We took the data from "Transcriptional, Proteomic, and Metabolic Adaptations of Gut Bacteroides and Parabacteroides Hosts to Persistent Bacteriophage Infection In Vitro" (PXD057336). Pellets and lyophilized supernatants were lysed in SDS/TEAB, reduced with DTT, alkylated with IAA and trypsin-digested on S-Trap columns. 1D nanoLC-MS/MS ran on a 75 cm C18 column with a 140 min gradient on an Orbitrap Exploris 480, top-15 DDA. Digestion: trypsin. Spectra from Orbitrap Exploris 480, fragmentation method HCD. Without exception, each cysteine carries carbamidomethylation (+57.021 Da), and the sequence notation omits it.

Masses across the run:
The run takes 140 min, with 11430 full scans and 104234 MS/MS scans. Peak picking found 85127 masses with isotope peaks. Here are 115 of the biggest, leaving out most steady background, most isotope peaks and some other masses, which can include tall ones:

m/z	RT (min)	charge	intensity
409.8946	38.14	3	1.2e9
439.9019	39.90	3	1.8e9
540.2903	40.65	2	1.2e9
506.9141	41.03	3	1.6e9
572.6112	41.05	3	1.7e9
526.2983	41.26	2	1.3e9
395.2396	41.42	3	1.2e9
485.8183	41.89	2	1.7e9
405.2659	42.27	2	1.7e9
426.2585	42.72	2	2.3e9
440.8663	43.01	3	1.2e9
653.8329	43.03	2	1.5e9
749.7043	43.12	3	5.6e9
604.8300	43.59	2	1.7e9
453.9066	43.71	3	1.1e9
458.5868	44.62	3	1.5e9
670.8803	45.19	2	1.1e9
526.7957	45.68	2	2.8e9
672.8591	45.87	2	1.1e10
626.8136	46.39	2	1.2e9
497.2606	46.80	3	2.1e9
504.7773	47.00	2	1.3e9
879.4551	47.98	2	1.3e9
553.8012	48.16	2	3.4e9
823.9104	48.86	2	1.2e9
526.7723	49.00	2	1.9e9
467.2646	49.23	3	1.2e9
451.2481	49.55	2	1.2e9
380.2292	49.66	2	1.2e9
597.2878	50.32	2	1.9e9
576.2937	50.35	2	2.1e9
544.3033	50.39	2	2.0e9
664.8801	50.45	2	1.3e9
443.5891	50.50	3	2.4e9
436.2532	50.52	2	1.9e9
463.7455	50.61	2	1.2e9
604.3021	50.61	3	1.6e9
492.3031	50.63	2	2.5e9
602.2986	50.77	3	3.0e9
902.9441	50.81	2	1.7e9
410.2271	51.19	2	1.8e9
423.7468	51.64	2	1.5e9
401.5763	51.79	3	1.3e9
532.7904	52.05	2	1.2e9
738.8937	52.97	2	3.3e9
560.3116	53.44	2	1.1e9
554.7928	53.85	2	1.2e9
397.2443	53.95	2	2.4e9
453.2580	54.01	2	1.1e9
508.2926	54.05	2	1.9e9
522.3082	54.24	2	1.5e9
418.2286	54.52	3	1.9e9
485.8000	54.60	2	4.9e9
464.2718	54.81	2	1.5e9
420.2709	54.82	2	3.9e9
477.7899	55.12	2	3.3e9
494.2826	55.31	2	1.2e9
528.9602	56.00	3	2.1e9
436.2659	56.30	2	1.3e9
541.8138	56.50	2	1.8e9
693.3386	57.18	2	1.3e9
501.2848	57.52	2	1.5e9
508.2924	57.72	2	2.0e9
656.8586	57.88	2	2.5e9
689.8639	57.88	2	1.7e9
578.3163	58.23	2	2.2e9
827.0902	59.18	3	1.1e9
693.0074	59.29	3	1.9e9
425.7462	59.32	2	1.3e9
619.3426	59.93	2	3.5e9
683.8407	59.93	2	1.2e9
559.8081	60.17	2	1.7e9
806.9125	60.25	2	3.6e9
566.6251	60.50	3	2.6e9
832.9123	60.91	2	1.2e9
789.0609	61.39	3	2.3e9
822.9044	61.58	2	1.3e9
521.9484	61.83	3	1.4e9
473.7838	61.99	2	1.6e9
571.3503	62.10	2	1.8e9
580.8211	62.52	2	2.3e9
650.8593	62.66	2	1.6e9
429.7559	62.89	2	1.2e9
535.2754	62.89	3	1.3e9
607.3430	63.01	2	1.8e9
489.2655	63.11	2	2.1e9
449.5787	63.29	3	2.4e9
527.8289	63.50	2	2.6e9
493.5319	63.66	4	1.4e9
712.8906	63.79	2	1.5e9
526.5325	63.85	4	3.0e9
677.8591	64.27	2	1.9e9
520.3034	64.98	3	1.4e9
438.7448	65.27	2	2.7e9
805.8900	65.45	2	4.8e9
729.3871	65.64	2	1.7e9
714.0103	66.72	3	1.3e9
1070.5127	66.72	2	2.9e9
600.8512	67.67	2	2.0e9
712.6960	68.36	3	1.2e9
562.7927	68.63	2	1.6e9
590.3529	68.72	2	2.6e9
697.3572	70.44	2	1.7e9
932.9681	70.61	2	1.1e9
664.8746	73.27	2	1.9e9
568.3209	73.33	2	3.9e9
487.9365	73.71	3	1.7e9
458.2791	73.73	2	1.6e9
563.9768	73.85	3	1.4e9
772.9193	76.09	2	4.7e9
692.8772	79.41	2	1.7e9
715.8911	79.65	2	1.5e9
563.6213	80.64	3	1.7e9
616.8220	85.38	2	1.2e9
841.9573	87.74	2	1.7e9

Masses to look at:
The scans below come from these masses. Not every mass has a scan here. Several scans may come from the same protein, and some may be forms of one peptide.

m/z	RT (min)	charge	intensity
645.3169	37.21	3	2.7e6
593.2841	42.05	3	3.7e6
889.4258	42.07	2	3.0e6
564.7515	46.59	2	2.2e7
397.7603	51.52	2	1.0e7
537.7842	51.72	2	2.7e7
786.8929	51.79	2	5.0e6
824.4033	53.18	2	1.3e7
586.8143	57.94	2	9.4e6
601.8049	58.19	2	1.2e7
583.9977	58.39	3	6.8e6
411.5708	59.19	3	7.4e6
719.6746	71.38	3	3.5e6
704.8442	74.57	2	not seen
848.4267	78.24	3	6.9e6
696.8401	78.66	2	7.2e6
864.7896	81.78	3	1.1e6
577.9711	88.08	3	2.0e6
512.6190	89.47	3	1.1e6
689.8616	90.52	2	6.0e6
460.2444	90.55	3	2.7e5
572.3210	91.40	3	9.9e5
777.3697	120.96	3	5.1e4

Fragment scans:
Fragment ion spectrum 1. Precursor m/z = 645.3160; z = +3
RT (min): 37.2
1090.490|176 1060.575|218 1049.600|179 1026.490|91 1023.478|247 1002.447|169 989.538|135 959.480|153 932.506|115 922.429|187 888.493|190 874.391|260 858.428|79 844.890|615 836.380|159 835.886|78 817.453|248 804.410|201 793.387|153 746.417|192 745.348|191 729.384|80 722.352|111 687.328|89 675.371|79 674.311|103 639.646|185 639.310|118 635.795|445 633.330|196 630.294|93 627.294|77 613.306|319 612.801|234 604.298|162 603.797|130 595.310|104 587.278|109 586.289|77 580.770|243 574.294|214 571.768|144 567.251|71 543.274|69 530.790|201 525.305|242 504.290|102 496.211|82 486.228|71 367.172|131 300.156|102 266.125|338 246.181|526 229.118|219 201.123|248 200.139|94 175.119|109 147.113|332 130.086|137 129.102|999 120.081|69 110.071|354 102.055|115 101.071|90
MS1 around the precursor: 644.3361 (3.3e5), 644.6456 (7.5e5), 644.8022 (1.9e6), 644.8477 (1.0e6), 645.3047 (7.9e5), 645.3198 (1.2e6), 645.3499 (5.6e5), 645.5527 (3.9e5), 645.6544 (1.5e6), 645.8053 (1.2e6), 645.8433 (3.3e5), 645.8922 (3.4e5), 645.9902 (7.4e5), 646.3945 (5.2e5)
What it could be:
- RDDVTSAEQKENTVDVK - 90%
Fragment annotation: imm Q at 101.071 | imm E at 102.055 | y1-H2O at 129.102 | y1-NH3 at 130.086 | y1 at 147.113 | y2 at 246.181 | b4 at 486.228 | y9++ at 530.790 | b5 at 587.278 | y10++ at 595.310 | b11++ at 630.294 | parent-H2O+++ at 639.310 | parent-NH3+++ at 639.646 | b6 at 674.311 | y6 at 675.371 | b7 at 745.348 | y7 at 804.410 | b15-H2O++ at 835.886 | b15-NH3++ at 836.380 | b15++ at 844.890 | b8 at 874.391 | y8 at 932.506 | b9 at 1002.447 | y9 at 1060.575
Probable co-eluting peptide: VEATAAIEGSGKR, 2+, precursor 644.85. Ions: y1 at 175.119 | b2 at 229.118 | b3 at 300.156 | y5 at 504.290 | b6 at 543.274 | y6 at 633.330 | y7 at 746.417 | y8 at 817.453 | y9 at 888.493 | y10 at 989.538

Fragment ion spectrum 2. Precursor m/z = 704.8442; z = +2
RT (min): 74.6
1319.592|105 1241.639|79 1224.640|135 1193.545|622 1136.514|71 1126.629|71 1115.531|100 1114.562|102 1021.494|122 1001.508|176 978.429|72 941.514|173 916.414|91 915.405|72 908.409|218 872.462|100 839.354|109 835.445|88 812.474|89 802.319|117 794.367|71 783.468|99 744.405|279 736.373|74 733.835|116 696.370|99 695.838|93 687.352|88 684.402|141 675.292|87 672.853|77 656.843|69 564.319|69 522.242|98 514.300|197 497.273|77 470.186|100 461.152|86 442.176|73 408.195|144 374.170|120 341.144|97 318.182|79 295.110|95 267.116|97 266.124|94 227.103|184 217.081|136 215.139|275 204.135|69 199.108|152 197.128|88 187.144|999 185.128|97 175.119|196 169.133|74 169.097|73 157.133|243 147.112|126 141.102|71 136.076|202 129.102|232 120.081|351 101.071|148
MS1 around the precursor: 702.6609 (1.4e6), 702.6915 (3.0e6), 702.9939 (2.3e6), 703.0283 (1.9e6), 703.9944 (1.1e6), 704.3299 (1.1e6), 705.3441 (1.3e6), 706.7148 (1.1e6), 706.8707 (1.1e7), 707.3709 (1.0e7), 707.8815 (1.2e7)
What it could be:
- TIGDINDDFIER picked at isotope +1 - 90%
Fragment annotation: imm F at 120.081 | y1 at 175.119 | a2 at 187.144 | b2-H2O at 197.128 | b2 at 215.139 | y4 at 564.319 | y6 at 794.367 | y7 at 908.409 | y8 at 1021.494 | y9 at 1136.514 | y10 at 1193.545

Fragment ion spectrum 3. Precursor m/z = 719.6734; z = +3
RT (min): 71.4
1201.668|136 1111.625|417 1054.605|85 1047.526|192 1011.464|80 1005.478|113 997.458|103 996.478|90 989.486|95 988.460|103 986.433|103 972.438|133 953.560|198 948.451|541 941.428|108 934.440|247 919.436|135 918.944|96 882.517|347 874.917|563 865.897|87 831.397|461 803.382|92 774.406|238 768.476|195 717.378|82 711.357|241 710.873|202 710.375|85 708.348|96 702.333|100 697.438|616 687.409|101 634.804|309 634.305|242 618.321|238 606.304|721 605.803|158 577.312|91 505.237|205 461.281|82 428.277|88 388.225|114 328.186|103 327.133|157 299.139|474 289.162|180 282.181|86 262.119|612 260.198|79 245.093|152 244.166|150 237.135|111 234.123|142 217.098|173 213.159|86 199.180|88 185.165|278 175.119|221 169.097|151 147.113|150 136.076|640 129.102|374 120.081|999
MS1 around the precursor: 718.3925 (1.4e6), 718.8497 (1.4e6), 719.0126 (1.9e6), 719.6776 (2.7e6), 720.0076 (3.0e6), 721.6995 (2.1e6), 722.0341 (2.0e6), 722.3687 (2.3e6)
What it could be:
- FNFSGGDQEKLCGVLSGGER - 99%
Fragment annotation: imm F at 120.081 | y1 at 175.119 | a2 at 234.123 | b2-NH3 at 245.093 | b2 at 262.119 | y5 at 505.237 | y6 at 618.321 | y13-NH3++ at 708.348 | y8 at 774.406 | y16++ at 831.397 | y17++ at 874.917 | y9 at 934.440 | y18++ at 948.451 | y19++ at 1005.478 | y10 at 1047.526

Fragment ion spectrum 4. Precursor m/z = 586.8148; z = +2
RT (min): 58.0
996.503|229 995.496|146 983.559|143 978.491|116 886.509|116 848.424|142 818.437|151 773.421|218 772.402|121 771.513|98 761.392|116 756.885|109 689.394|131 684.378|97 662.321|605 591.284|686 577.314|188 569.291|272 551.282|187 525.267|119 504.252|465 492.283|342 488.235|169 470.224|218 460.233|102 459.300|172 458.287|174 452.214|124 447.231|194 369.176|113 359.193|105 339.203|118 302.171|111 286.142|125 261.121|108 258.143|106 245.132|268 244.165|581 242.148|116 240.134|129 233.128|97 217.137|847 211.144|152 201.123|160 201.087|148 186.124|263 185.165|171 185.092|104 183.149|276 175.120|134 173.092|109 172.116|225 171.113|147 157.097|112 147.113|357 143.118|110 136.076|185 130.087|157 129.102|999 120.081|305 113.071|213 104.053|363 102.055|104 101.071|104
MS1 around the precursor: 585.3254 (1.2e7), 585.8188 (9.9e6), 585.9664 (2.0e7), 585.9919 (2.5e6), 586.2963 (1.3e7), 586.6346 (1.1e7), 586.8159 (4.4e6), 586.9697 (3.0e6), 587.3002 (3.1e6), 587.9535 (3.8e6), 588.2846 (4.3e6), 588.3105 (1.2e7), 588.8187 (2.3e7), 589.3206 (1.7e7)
What it could be: no reliable match
Several fragments fit a peptide of similar m/z: MLAGKPYFSVASGGGTGR, 3+, precursor 585.97. Ions: y1 at 175.120 | b2 at 245.132 | y5 at 447.231 | y6 at 504.252 | y7 at 591.284 | y8 at 662.321 | y9 at 761.392 | y10 at 848.424 | b9 at 995.496

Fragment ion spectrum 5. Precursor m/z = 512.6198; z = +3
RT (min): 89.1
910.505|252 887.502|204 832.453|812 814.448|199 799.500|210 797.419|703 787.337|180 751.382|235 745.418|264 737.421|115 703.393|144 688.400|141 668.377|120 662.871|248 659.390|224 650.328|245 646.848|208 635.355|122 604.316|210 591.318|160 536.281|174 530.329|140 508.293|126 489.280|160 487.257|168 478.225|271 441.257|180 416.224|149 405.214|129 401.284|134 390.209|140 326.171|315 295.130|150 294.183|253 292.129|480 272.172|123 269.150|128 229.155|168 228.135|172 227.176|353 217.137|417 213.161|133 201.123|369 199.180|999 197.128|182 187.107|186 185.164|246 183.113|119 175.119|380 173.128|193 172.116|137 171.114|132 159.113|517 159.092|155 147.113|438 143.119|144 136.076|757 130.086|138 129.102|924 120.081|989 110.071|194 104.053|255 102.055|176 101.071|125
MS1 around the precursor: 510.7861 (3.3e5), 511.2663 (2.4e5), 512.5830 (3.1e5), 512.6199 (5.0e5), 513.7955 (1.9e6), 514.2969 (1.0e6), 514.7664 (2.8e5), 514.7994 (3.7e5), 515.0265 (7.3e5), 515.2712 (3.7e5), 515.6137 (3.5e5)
What it could be:
- SVYQIISGGTELIR - 99%
Fragment annotation: imm Q at 101.071 | imm E at 102.055 | imm Y at 136.076 | a2 at 159.113 | y1 at 175.119 | b2 at 187.107 | y3 at 401.284 | internal-YQI at 405.214 | b4 at 478.225 | y4 at 530.329 | b5 at 591.318 | y6 at 688.400 | y7 at 745.418 | y8-H2O at 814.448 | y8 at 832.453

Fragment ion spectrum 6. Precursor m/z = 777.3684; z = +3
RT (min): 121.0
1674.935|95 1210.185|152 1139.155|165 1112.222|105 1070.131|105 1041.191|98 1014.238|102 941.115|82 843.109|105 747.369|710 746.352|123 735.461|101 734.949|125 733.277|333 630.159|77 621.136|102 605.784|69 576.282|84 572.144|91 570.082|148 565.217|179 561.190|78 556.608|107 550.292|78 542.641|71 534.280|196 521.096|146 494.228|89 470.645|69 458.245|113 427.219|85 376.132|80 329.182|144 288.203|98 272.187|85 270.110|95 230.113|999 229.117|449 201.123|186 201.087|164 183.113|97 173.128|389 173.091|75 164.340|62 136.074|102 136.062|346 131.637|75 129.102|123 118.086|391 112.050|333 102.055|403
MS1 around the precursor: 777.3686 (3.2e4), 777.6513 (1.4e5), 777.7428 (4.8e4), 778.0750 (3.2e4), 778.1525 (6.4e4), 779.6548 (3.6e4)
What it could be: not identified

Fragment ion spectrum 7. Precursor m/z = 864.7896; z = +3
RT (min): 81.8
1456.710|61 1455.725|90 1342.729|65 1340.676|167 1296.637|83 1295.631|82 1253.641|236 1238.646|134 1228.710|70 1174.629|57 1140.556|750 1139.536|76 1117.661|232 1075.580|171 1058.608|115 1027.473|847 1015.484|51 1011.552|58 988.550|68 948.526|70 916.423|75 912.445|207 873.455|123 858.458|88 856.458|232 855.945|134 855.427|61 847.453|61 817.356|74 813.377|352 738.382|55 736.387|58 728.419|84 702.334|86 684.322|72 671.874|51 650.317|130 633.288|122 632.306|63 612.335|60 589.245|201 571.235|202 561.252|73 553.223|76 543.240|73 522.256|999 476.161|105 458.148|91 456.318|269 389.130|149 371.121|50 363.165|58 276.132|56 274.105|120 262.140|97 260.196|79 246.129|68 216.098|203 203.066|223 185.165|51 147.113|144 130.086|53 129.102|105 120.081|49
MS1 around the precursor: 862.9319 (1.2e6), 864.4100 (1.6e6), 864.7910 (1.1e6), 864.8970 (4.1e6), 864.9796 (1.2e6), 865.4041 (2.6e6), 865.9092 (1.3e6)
What it could be: unidentified
Several fragments fit a peptide of similar m/z: SDANSLIDVYQPYDK, 2+, precursor 864.41. Ions: y1 at 147.113 | b2 at 203.066 | y2 at 262.140 | b3 at 274.105 | y4 at 522.256 | y5 at 650.317 | y6 at 813.377 | y7 at 912.445 | y8 at 1027.473 | y9 at 1140.556 | y10 at 1253.641 | y11 at 1340.676

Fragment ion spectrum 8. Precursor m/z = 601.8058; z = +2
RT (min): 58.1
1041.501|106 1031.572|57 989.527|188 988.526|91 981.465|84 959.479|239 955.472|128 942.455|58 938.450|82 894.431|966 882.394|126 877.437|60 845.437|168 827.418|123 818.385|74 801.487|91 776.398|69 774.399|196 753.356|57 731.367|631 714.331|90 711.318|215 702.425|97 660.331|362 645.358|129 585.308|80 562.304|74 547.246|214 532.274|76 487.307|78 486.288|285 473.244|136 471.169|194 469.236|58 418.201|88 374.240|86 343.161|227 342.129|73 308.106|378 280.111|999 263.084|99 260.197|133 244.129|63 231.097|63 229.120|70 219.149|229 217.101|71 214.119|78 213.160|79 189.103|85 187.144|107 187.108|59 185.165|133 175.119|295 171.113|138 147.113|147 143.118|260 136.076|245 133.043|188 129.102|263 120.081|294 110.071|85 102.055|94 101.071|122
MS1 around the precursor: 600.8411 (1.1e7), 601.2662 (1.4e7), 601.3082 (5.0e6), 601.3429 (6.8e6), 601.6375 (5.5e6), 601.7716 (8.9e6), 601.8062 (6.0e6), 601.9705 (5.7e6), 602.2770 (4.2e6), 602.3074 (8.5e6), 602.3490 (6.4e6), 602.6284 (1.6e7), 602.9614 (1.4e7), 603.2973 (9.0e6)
What it could be:
- SGVNAELDELR - 90%
Fragment annotation: imm E at 102.055 | y1 at 175.119 | b3 at 244.129 | y4 at 532.274 | y5 at 645.358 | y6 at 774.399 | y7 at 845.437 | y8-NH3 at 942.455 | y8 at 959.479
Probable co-eluting peptide: CFYALEQDR, 2+, precursor 601.27. Ions: b2 at 308.106 | b3 at 471.169 | y4 at 547.246 | y5 at 660.331 | y6 at 731.367 | y7 at 894.431 | y8 at 1041.501

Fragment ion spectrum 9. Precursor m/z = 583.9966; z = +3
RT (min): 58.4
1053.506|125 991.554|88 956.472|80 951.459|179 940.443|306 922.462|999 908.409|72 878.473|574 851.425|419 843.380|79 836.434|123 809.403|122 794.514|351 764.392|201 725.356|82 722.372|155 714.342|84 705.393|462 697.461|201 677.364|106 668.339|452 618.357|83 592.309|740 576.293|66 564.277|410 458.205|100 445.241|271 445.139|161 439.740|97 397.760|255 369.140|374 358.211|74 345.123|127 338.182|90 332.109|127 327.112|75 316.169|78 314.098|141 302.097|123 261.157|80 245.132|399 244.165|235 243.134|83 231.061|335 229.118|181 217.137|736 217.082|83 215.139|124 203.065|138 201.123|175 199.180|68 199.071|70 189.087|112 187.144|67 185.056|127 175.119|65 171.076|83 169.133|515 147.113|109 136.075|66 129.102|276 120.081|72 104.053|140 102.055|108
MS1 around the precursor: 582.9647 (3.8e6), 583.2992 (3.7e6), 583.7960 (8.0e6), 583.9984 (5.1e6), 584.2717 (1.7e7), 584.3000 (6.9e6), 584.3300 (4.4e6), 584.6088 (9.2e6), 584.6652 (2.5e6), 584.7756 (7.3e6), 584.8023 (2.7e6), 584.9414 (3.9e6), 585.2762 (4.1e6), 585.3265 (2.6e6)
What it could be:
- IEKEINNDPPLLINK - 90%
Fragment annotation: imm E at 102.055 | y1-H2O at 129.102 | y1 at 147.113 | a2 at 215.139 | b2 at 243.134 | y4++ at 244.165 | y2 at 261.157 | y7++ at 397.760 | y6 at 697.461 | y7 at 794.514 | b8 at 956.472
Probable co-eluting peptide: LMASSLPEYR, 2+, precursor 583.80. Ions: y1 at 175.119 | b2 at 245.132 | b3 at 316.169 | y2 at 338.182 | y4 at 564.277 | y5 at 677.364 | y6 at 764.392 | y7 at 851.425 | y8 at 922.462 | y9 at 1053.506

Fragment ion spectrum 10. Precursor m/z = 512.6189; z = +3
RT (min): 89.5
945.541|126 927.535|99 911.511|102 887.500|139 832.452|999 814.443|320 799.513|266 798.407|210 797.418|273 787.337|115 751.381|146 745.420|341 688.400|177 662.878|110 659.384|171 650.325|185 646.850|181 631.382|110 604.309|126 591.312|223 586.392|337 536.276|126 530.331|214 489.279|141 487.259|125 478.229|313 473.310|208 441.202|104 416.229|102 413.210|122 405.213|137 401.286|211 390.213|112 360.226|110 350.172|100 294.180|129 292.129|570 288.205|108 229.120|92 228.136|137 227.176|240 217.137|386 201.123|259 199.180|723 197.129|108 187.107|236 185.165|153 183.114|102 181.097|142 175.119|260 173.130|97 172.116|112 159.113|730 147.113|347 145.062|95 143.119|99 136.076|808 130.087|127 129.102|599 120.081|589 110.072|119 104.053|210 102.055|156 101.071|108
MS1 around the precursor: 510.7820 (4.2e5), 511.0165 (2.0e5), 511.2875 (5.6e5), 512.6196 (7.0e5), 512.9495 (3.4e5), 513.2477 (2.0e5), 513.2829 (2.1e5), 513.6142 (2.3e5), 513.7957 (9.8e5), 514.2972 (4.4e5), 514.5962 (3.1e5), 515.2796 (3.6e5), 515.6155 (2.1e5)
Same precursor as scan 5 and at about the same time. Shared peaks include scan 5's b4, b5, y1, y3, y4, y6, y7 and y8.
What it could be:
- SVYQIISGGTELIR - 99%
Fragment annotation: imm Q at 101.071 | imm E at 102.055 | imm Y at 136.076 | a2 at 159.113 | y1 at 175.119 | b2 at 187.107 | y2 at 288.205 | b3 at 350.172 | y3 at 401.286 | internal-YQI at 405.213 | b4 at 478.229 | y4 at 530.331 | b5 at 591.312 | y5 at 631.382 | y6 at 688.400 | y7 at 745.420 | y8-H2O at 814.443 | y8 at 832.452 | y9-H2O at 927.535 | y9 at 945.541
Probable co-eluting peptide: MINYKDLGLVNTR, 3+, precursor 512.95. Ions: y3 at 390.213 | y4 at 489.279 | y6 at 659.384 | y8 at 887.500

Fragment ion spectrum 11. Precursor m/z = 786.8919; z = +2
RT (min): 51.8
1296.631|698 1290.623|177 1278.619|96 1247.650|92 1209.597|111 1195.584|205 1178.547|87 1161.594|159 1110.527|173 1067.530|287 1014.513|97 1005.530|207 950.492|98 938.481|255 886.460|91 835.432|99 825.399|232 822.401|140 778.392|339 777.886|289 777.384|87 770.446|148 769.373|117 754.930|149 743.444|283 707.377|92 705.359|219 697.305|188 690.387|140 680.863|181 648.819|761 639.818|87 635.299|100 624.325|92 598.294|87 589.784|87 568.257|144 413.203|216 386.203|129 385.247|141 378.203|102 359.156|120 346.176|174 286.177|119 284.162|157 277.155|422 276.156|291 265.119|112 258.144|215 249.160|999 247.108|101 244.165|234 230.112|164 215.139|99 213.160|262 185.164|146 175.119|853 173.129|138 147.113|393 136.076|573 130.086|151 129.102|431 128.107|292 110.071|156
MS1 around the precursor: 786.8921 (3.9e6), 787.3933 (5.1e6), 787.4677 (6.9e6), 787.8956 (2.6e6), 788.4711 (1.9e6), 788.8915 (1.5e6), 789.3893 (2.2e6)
What it could be:
- YITQELKEYEEK - 99%
Fragment annotation: y1-H2O at 129.102 | y1-NH3 at 130.086 | imm Y at 136.076 | y1 at 147.113 | internal-IT at 215.139 | internal-TQ at 230.112 | a2 at 249.160 | y2-H2O at 258.144 | y2 at 276.156 | b2 at 277.155 | internal-TQE at 359.156 | b3 at 378.203 | y6++ at 413.203 | y4 at 568.257 | y9-NH3++ at 589.784 | y9++ at 598.294 | b5 at 635.299 | y10-H2O++ at 639.818 | y10++ at 648.819 | y5 at 697.305 | y11++ at 705.359 | parent-H2O++ at 777.886 | parent-H2O++ M+1 at 778.392 | y6 at 825.399 | y7 at 938.481 | b8 at 1005.530 | y8 at 1067.530 | y9-NH3 at 1178.547 | y9 at 1195.584 | y10-H2O at 1278.619 | y10 at 1296.631

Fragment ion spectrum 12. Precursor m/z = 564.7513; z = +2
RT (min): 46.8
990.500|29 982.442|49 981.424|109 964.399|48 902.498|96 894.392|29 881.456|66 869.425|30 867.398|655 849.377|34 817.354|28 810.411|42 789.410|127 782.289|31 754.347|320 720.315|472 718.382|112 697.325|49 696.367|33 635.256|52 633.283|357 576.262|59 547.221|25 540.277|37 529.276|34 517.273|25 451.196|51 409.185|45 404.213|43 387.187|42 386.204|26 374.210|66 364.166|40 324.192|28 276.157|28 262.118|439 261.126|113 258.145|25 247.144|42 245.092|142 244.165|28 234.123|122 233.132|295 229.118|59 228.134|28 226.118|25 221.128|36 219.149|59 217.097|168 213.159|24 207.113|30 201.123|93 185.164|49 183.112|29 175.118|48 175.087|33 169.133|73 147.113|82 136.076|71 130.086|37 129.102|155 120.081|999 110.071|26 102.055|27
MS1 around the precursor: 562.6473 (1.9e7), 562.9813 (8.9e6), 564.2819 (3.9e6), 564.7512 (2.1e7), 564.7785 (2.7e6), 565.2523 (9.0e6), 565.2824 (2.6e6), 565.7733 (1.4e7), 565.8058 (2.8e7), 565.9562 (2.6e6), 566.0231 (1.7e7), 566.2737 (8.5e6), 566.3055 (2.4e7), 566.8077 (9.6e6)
What it could be:
- FNFSGGDQEK - 99%
Fragment annotation: imm E at 102.055 | imm F at 120.081 | y1-H2O at 129.102 | y1-NH3 at 130.086 | y1 at 147.113 | a2 at 234.123 | b2-NH3 at 245.092 | y2-H2O at 258.145 | b2 at 262.118 | y2 at 276.157 | y3-H2O at 386.204 | y3-NH3 at 387.187 | y3 at 404.213 | b3 at 409.185 | y5 at 576.262 | y6 at 633.283 | y7 at 720.315 | y8-H2O at 849.377 | y9 at 981.424

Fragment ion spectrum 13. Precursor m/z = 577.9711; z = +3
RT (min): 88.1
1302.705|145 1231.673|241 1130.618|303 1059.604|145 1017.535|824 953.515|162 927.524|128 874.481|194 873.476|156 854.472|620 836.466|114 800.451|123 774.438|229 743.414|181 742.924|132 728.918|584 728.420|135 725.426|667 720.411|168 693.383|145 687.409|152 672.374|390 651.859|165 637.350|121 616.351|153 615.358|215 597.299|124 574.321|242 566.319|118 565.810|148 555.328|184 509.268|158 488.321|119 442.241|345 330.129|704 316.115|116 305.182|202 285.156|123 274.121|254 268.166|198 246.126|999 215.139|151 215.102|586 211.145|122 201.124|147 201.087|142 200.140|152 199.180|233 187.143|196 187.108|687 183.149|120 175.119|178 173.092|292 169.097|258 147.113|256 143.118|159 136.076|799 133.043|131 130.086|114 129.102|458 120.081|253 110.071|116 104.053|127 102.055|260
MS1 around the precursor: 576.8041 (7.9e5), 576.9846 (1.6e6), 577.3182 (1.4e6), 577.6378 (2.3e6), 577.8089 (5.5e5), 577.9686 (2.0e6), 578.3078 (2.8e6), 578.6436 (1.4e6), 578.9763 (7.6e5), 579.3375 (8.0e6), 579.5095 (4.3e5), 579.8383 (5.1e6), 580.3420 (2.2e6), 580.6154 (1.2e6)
What it could be: unknown

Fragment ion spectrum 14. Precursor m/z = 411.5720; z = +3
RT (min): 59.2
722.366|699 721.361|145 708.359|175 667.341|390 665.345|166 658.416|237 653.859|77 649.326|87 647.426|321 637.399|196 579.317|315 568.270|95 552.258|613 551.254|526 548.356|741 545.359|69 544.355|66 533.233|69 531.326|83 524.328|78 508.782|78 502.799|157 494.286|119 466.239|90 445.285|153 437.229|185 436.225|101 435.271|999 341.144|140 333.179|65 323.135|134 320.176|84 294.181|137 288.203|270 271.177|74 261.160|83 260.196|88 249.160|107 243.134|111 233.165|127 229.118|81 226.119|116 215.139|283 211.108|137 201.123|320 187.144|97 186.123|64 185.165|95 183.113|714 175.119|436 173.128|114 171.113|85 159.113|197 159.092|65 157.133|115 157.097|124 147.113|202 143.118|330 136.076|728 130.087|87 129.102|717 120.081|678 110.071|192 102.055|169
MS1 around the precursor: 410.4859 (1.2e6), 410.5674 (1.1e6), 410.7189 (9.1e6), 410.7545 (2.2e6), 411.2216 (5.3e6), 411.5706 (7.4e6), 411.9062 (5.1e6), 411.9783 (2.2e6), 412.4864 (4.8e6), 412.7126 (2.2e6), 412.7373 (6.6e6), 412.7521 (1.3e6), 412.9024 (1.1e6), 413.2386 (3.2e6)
What it could be:
- EVDNKVIFLR - 99%
Fragment annotation: a1 at 102.055 | imm F at 120.081 | y1 at 175.119 | a2 at 201.123 | b2-H2O at 211.108 | b2 at 229.118 | y2-NH3 at 271.177 | y2 at 288.203 | y3 at 435.271 | y7++ at 445.285 | y8-NH3++ at 494.286 | y8++ at 502.799 | y4-NH3 at 531.326 | y4 at 548.356 | b5-H2O at 568.270 | y5 at 647.426 | b6-H2O at 667.341

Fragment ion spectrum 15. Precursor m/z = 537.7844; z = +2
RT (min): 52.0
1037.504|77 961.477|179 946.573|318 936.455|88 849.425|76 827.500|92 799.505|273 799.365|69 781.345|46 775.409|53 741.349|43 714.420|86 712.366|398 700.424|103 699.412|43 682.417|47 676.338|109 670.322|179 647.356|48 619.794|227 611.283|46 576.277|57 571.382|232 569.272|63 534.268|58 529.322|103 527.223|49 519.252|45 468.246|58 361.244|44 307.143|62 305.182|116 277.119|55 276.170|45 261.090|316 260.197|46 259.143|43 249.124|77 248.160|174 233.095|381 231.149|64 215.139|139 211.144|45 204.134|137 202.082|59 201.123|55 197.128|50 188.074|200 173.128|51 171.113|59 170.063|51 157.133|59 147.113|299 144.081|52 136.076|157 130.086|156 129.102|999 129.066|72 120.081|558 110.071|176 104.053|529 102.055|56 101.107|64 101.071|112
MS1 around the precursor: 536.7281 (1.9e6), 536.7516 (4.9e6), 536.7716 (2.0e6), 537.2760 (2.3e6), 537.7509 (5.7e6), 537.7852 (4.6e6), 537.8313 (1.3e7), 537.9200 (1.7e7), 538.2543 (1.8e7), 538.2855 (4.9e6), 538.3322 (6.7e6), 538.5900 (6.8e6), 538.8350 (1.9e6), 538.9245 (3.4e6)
What it could be:
- IGEQLNICK - 90%
Fragment annotation: imm Q at 101.071 | imm K at 101.107 | imm E at 102.055 | y1-H2O at 129.102 | y1-NH3 at 130.086 | y1 at 147.113 | b2 at 171.113 | y2 at 307.143 | y4 at 534.268 | y5 at 647.356 | y6 at 775.409 | y8 at 961.477
Probable co-eluting peptide: MEISNTSHPFYTGK, 3+, precursor 537.92. Ions: y2 at 204.134 | b2 at 261.090 | y3 at 305.182 | y4 at 468.246 | y6 at 712.366 | y7 at 849.425 | y8 at 936.455 | y9 at 1037.504

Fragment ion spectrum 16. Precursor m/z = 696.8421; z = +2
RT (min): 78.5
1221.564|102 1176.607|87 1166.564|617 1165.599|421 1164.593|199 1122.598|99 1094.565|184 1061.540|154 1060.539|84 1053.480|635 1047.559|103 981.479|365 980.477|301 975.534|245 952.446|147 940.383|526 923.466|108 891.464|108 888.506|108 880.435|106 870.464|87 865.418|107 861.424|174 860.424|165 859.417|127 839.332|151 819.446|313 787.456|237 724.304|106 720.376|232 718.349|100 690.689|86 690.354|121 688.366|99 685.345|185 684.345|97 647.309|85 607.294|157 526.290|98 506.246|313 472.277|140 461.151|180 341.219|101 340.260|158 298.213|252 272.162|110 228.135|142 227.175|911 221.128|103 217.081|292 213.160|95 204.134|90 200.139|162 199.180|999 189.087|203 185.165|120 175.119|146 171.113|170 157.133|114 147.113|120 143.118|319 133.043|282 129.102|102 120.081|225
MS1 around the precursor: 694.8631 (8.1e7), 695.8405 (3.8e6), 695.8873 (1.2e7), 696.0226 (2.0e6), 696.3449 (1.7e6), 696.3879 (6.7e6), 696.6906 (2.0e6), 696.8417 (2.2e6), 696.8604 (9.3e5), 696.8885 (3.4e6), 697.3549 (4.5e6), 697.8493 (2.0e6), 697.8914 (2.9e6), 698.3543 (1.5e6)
What it could be:
- SEEDIVLTPMMK - 99%
Fragment annotation: y1-H2O at 129.102 | y1 at 147.113 | a2 at 189.087 | b2 at 217.081 | b4 at 461.151 | y4 at 506.246 | y5 at 607.294 | y6 at 720.376 | y7 at 819.446 | y9 at 1047.559 | y10 at 1176.607
Probable co-eluting peptide: NLLTSFAGESQAR, 2+, precursor 697.35. Ions: y1 at 175.119 | b2 at 228.135 | b3 at 341.219 | y6 at 647.309 | y7 at 718.349 | y8 at 865.418 | y9 at 952.446

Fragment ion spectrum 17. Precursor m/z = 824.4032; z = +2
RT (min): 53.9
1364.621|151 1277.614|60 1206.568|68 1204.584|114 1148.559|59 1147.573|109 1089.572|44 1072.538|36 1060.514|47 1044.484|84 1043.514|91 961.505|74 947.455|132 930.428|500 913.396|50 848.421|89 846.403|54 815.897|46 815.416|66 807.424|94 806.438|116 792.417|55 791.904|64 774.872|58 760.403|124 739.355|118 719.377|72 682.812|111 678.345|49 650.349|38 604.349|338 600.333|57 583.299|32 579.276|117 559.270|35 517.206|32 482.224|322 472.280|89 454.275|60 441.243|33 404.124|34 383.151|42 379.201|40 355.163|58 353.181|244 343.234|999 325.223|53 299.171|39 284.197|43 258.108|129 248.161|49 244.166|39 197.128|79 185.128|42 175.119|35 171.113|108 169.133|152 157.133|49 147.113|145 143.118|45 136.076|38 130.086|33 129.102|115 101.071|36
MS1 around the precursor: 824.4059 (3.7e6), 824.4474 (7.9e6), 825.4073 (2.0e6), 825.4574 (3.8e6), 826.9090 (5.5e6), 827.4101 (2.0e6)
What it could be:
- VAICDQLEDPKMTK - 90%
Fragment annotation: imm Q at 101.071 | y1-H2O at 129.102 | y1-NH3 at 130.086 | a2 at 143.118 | y1 at 147.113 | b2 at 171.113 | y2 at 248.161 | b3 at 284.197 | y3 at 379.201 | internal-CDQ at 404.124 | internal-ICDQ at 517.206 | y5 at 604.349 | y11++ at 682.812 | y6 at 719.377 | y12++ at 739.355 | y13++ at 774.872 | parent-NH3++ at 815.897 | y7 at 848.421 | y8 at 961.505 | y9-NH3 at 1072.538 | y9 at 1089.572 | y10 at 1204.584 | y11 at 1364.621

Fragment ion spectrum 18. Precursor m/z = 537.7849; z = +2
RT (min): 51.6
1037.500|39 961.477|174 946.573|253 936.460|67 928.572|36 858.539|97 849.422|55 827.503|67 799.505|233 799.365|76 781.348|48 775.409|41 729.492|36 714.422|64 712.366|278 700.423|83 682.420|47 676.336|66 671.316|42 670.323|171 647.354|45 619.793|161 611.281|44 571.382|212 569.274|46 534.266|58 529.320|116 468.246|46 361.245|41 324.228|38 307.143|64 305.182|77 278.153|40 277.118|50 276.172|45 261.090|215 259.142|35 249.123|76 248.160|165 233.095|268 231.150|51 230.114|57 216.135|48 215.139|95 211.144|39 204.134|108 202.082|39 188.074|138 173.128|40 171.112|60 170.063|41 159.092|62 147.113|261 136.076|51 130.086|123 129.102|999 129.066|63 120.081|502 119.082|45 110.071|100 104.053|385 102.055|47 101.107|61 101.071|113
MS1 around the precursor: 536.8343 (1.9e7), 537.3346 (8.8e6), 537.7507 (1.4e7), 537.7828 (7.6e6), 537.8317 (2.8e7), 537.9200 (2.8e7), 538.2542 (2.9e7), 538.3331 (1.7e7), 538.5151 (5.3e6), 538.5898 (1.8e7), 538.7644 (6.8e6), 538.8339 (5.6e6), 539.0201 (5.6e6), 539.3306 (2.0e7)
The same precursor as scan 15 and at about the same time. The peaks in common include scan 15's b2, y1, y2, y4, y5, y6 and y8.
What it could be:
- IGEQLNICK - 90%
Fragment annotation: imm Q at 101.071 | imm K at 101.107 | imm E at 102.055 | y1-H2O at 129.102 | y1-NH3 at 130.086 | y1 at 147.113 | b2 at 171.112 | y2 at 307.143 | y4 at 534.266 | y5 at 647.354 | y6 at 775.409 | y8 at 961.477
Probable co-eluting peptide: MEISNTSHPFYTGK, 3+, precursor 537.92. Ions: y2 at 204.134 | b2 at 261.090 | y3 at 305.182 | y4 at 468.246 | y6 at 712.366 | y7 at 849.422 | y8 at 936.460 | y9 at 1037.500

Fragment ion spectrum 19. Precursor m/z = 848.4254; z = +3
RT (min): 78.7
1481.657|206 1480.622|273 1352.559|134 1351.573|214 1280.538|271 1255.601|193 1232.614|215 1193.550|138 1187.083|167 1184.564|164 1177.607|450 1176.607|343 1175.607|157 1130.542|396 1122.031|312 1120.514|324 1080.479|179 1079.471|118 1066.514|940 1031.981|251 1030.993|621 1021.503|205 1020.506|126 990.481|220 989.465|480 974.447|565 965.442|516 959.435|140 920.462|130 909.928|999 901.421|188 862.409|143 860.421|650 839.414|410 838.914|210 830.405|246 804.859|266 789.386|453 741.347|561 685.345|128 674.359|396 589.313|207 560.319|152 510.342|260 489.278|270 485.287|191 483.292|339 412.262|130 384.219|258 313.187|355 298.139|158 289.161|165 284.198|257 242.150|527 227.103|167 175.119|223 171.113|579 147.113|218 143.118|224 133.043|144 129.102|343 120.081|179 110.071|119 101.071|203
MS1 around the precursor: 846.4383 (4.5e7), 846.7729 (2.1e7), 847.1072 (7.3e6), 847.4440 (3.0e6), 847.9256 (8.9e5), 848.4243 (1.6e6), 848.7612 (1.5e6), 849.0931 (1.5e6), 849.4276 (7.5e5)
What it could be:
- VALQAIEPIKEACMEADNASLNR - 99%
Fragment annotation: imm Q at 101.071 | imm C(cam) at 133.043 | a2 at 143.118 | b2 at 171.113 | y1 at 175.119 | internal-EP at 227.103 | internal-LQ at 242.150 | b3 at 284.198 | y2 at 289.161 | internal-ALQ at 313.187 | b4 at 412.262 | b5 at 483.292 | y4 at 489.278 | y5 at 560.319 | y6 at 674.359 | y7 at 789.386 | y14++ at 804.859 | y8 at 860.421 | y16-NH3++ at 901.421 | y16++ at 909.928 | y17-H2O++ at 965.442 | y17++ at 974.447 | y9 at 989.465 | y18++ at 1030.993 | y19++ at 1066.514 | y10 at 1120.514 | y20-NH3++ at 1122.031 | y20++ at 1130.542 | y21++ at 1187.083 | y11 at 1280.538 | y12 at 1351.573 | y13 at 1480.622

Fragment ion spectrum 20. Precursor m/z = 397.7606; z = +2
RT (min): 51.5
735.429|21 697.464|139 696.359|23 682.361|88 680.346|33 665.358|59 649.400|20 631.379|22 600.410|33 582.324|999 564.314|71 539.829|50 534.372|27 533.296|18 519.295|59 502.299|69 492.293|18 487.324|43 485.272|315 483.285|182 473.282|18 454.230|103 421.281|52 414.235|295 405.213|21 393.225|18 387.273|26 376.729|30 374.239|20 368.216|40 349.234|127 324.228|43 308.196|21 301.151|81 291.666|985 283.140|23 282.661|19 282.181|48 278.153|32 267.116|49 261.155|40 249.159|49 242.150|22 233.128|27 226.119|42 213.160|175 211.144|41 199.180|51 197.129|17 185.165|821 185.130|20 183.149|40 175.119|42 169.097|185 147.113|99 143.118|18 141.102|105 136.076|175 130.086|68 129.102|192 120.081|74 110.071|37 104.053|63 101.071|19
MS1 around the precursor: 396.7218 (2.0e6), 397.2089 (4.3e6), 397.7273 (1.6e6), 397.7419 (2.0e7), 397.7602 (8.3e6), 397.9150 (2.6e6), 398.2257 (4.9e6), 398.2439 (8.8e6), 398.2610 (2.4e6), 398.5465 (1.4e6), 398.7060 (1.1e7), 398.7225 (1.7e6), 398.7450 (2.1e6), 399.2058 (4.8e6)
Against scan 9, this peptide measures about 955.46 Da lighter. Shared peaks include that scan's y1, y2 and y6.
What it could be:
- PPLLINK - 90%
Fragment annotation: y1-H2O at 129.102 | y1-NH3 at 130.086 | y1 at 147.113 | y2 at 261.155 | b3 at 308.196 | y6++ at 349.234 | y3 at 374.239 | b4 at 421.281 | y4 at 487.324 | b5 at 534.372 | y5 at 600.410 | b6-NH3 at 631.379 | y6 at 697.464

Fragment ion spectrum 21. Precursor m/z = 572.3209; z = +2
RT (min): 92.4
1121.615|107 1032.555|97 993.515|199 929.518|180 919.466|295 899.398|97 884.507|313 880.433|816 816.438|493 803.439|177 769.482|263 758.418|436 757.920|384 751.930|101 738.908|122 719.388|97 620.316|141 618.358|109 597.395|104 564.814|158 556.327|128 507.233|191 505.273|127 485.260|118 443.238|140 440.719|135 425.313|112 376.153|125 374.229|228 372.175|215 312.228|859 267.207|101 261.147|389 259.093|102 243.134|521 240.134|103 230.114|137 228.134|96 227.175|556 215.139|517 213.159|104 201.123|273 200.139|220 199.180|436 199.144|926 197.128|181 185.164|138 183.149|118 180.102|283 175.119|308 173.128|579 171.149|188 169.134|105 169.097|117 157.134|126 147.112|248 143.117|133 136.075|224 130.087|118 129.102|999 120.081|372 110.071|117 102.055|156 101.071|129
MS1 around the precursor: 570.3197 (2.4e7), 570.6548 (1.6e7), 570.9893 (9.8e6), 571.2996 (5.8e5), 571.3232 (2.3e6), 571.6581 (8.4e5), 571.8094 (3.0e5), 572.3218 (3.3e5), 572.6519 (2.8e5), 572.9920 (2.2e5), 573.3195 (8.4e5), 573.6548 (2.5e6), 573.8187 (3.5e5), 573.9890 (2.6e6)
What it could be: no confident match

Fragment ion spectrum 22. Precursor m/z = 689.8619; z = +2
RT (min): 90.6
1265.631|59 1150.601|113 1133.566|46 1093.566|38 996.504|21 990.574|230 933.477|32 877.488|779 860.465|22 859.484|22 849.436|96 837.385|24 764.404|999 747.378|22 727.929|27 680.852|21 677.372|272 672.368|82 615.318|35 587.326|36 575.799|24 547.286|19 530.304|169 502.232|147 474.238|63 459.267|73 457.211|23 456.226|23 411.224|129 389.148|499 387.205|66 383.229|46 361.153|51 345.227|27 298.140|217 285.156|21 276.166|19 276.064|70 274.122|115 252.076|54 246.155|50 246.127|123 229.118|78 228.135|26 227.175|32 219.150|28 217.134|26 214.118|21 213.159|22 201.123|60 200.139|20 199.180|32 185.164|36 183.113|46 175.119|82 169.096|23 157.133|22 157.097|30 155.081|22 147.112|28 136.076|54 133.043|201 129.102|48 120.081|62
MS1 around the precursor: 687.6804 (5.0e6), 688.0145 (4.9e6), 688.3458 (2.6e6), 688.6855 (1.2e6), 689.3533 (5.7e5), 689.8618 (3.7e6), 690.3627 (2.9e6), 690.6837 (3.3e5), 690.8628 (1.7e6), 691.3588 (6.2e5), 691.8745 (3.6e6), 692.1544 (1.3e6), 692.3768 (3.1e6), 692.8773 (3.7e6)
What it could be:
- LDCLLSFANVAR - 99%
Fragment annotation: imm F at 120.081 | imm C(cam) at 133.043 | y1 at 175.119 | internal-LL-CO at 199.180 | a2 at 201.123 | internal-NV at 214.118 | internal-LL at 227.175 | b2 at 229.118 | internal-CL-CO at 246.127 | y2 at 246.155 | internal-CL at 274.122 | internal-DC at 276.064 | internal-ANV at 285.156 | y3 at 345.227 | a3 at 361.153 | internal-CLL at 387.205 | b3 at 389.148 | y4 at 459.267 | a4 at 474.238 | b4 at 502.232 | y5 at 530.304 | y10++ at 575.799 | a5 at 587.326 | b5 at 615.318 | y6 at 677.372 | parent-H2O++ at 680.852 | y7-NH3 at 747.378 | y7 at 764.404 | y8-H2O at 859.484 | y8-NH3 at 860.465 | y8 at 877.488 | y9 at 990.574 | b10 at 1133.566 | y10 at 1150.601 | y11 at 1265.631

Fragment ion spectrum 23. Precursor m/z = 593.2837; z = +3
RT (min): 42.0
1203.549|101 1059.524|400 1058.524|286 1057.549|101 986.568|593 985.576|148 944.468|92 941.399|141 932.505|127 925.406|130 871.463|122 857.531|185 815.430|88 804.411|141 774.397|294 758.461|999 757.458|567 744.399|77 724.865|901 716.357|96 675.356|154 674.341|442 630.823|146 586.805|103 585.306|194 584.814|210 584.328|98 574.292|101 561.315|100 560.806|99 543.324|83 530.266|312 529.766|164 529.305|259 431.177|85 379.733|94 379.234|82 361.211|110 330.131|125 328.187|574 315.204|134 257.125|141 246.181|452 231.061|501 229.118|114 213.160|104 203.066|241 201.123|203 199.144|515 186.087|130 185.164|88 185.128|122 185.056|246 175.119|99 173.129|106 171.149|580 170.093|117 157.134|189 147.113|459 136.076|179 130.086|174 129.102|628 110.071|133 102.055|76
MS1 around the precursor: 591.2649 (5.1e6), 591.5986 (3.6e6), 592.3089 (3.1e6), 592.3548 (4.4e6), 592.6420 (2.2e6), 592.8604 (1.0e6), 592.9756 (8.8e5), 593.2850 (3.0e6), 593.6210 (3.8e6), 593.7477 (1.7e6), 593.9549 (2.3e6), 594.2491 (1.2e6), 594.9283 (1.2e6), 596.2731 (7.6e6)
Against scan 1, the neutral mass is about 156.10 Da lighter. Shared peaks include that scan's y1, y2, y7 and y8. Moved by the same mass: scan 1's b4 to 330.131 (b3 here), b5 to 431.177 (b4 here).
What it could be:
- DDVTSAEQKENTVDVK - 99%
Fragment annotation: imm E at 102.055 | y1-H2O at 129.102 | y1-NH3 at 130.086 | y1 at 147.113 | a2 at 203.066 | b2 at 231.061 | y2 at 246.181 | b3 at 330.131 | y3 at 361.211 | b4 at 431.177 | y11++ at 630.823 | y12++ at 674.341 | y13-NH3++ at 716.357 | y13++ at 724.865 | y14++ at 774.397 | y7 at 804.411 | y8 at 932.505

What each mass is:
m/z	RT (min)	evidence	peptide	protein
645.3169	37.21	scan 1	RDDVTSAEQKENTVDVK	atpB
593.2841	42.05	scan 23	DDVTSAEQKENTVDVK	atpB
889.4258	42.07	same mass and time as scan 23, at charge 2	DDVTSAEQKENTVDVK	atpB
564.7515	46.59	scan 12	FNFSGGDQEK	ettA
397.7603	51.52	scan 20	PPLLINK	DNA mismatch repair protein MutS (A0A6N2WWG2)
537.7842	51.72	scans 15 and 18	IGEQLNICK	DNA mismatch repair protein MutS (A0A6N2WWG2)
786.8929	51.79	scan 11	YITQELKEYEEK	DNA mismatch repair protein MutS (A0A6N2WWG2)
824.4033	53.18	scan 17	VAICDQLEDPKMTK	DNA mismatch repair protein MutS (A0A6N2WWG2)
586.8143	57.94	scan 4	no label	-
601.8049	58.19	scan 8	SGVNAELDELR	DNA mismatch repair protein MutS (A0A6N2WWG2)
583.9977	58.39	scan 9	IEKEINNDPPLLINK	DNA mismatch repair protein MutS (A0A6N2WWG2)
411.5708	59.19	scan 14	EVDNKVIFLR	DNA mismatch repair protein MutS (A0A6N2WWG2)
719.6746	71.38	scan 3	FNFSGGDQEKLCGVLSGGER	ettA
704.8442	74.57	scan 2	TIGDINDDFIER picked at isotope +1	ATP-binding protein (A0A415N536)
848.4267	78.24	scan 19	VALQAIEPIKEACMEADNASLNR	DNA mismatch repair protein MutS (A0A6N2WWG2)
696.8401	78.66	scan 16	SEEDIVLTPMMK	DNA mismatch repair protein MutS (A0A6N2WWG2)
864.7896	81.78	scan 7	no label	-
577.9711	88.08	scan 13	no label	-
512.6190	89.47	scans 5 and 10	SVYQIISGGTELIR	ettA
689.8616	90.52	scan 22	LDCLLSFANVAR	DNA mismatch repair protein MutS (A0A6N2WWG2)
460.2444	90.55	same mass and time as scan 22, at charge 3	LDCLLSFANVAR	DNA mismatch repair protein MutS (A0A6N2WWG2)
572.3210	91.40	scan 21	no label	-
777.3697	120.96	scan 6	no label	-

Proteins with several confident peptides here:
- Scans 1 and 23: 2 peptides of ATP synthase subunit a (atpB, A0A6N2U3H5, Bacteroides intestinalis). These scans cover residues 39-55 of its 383 residues.
- Scans 3, 5, 10 and 12: 3 peptides of Energy-dependent translational throttle protein EttA (ettA, A0A414ZVL0, Bacteroides intestinalis). These scans cover residues 414-427 and 442-461 of its 565 residues.
- Scans 8, 9, 11, 14, 15, 16, 17, 18, 19, 20 and 22: 10 peptides of DNA mismatch repair protein MutS (mutS_5, A0A6N2WWG2, Bacteroides intestinalis). These scans cover residues 2-13, 88-101, 371-402, 408-422, 428-438, 502-513, 553-564 and 757-766 of its 872 residues.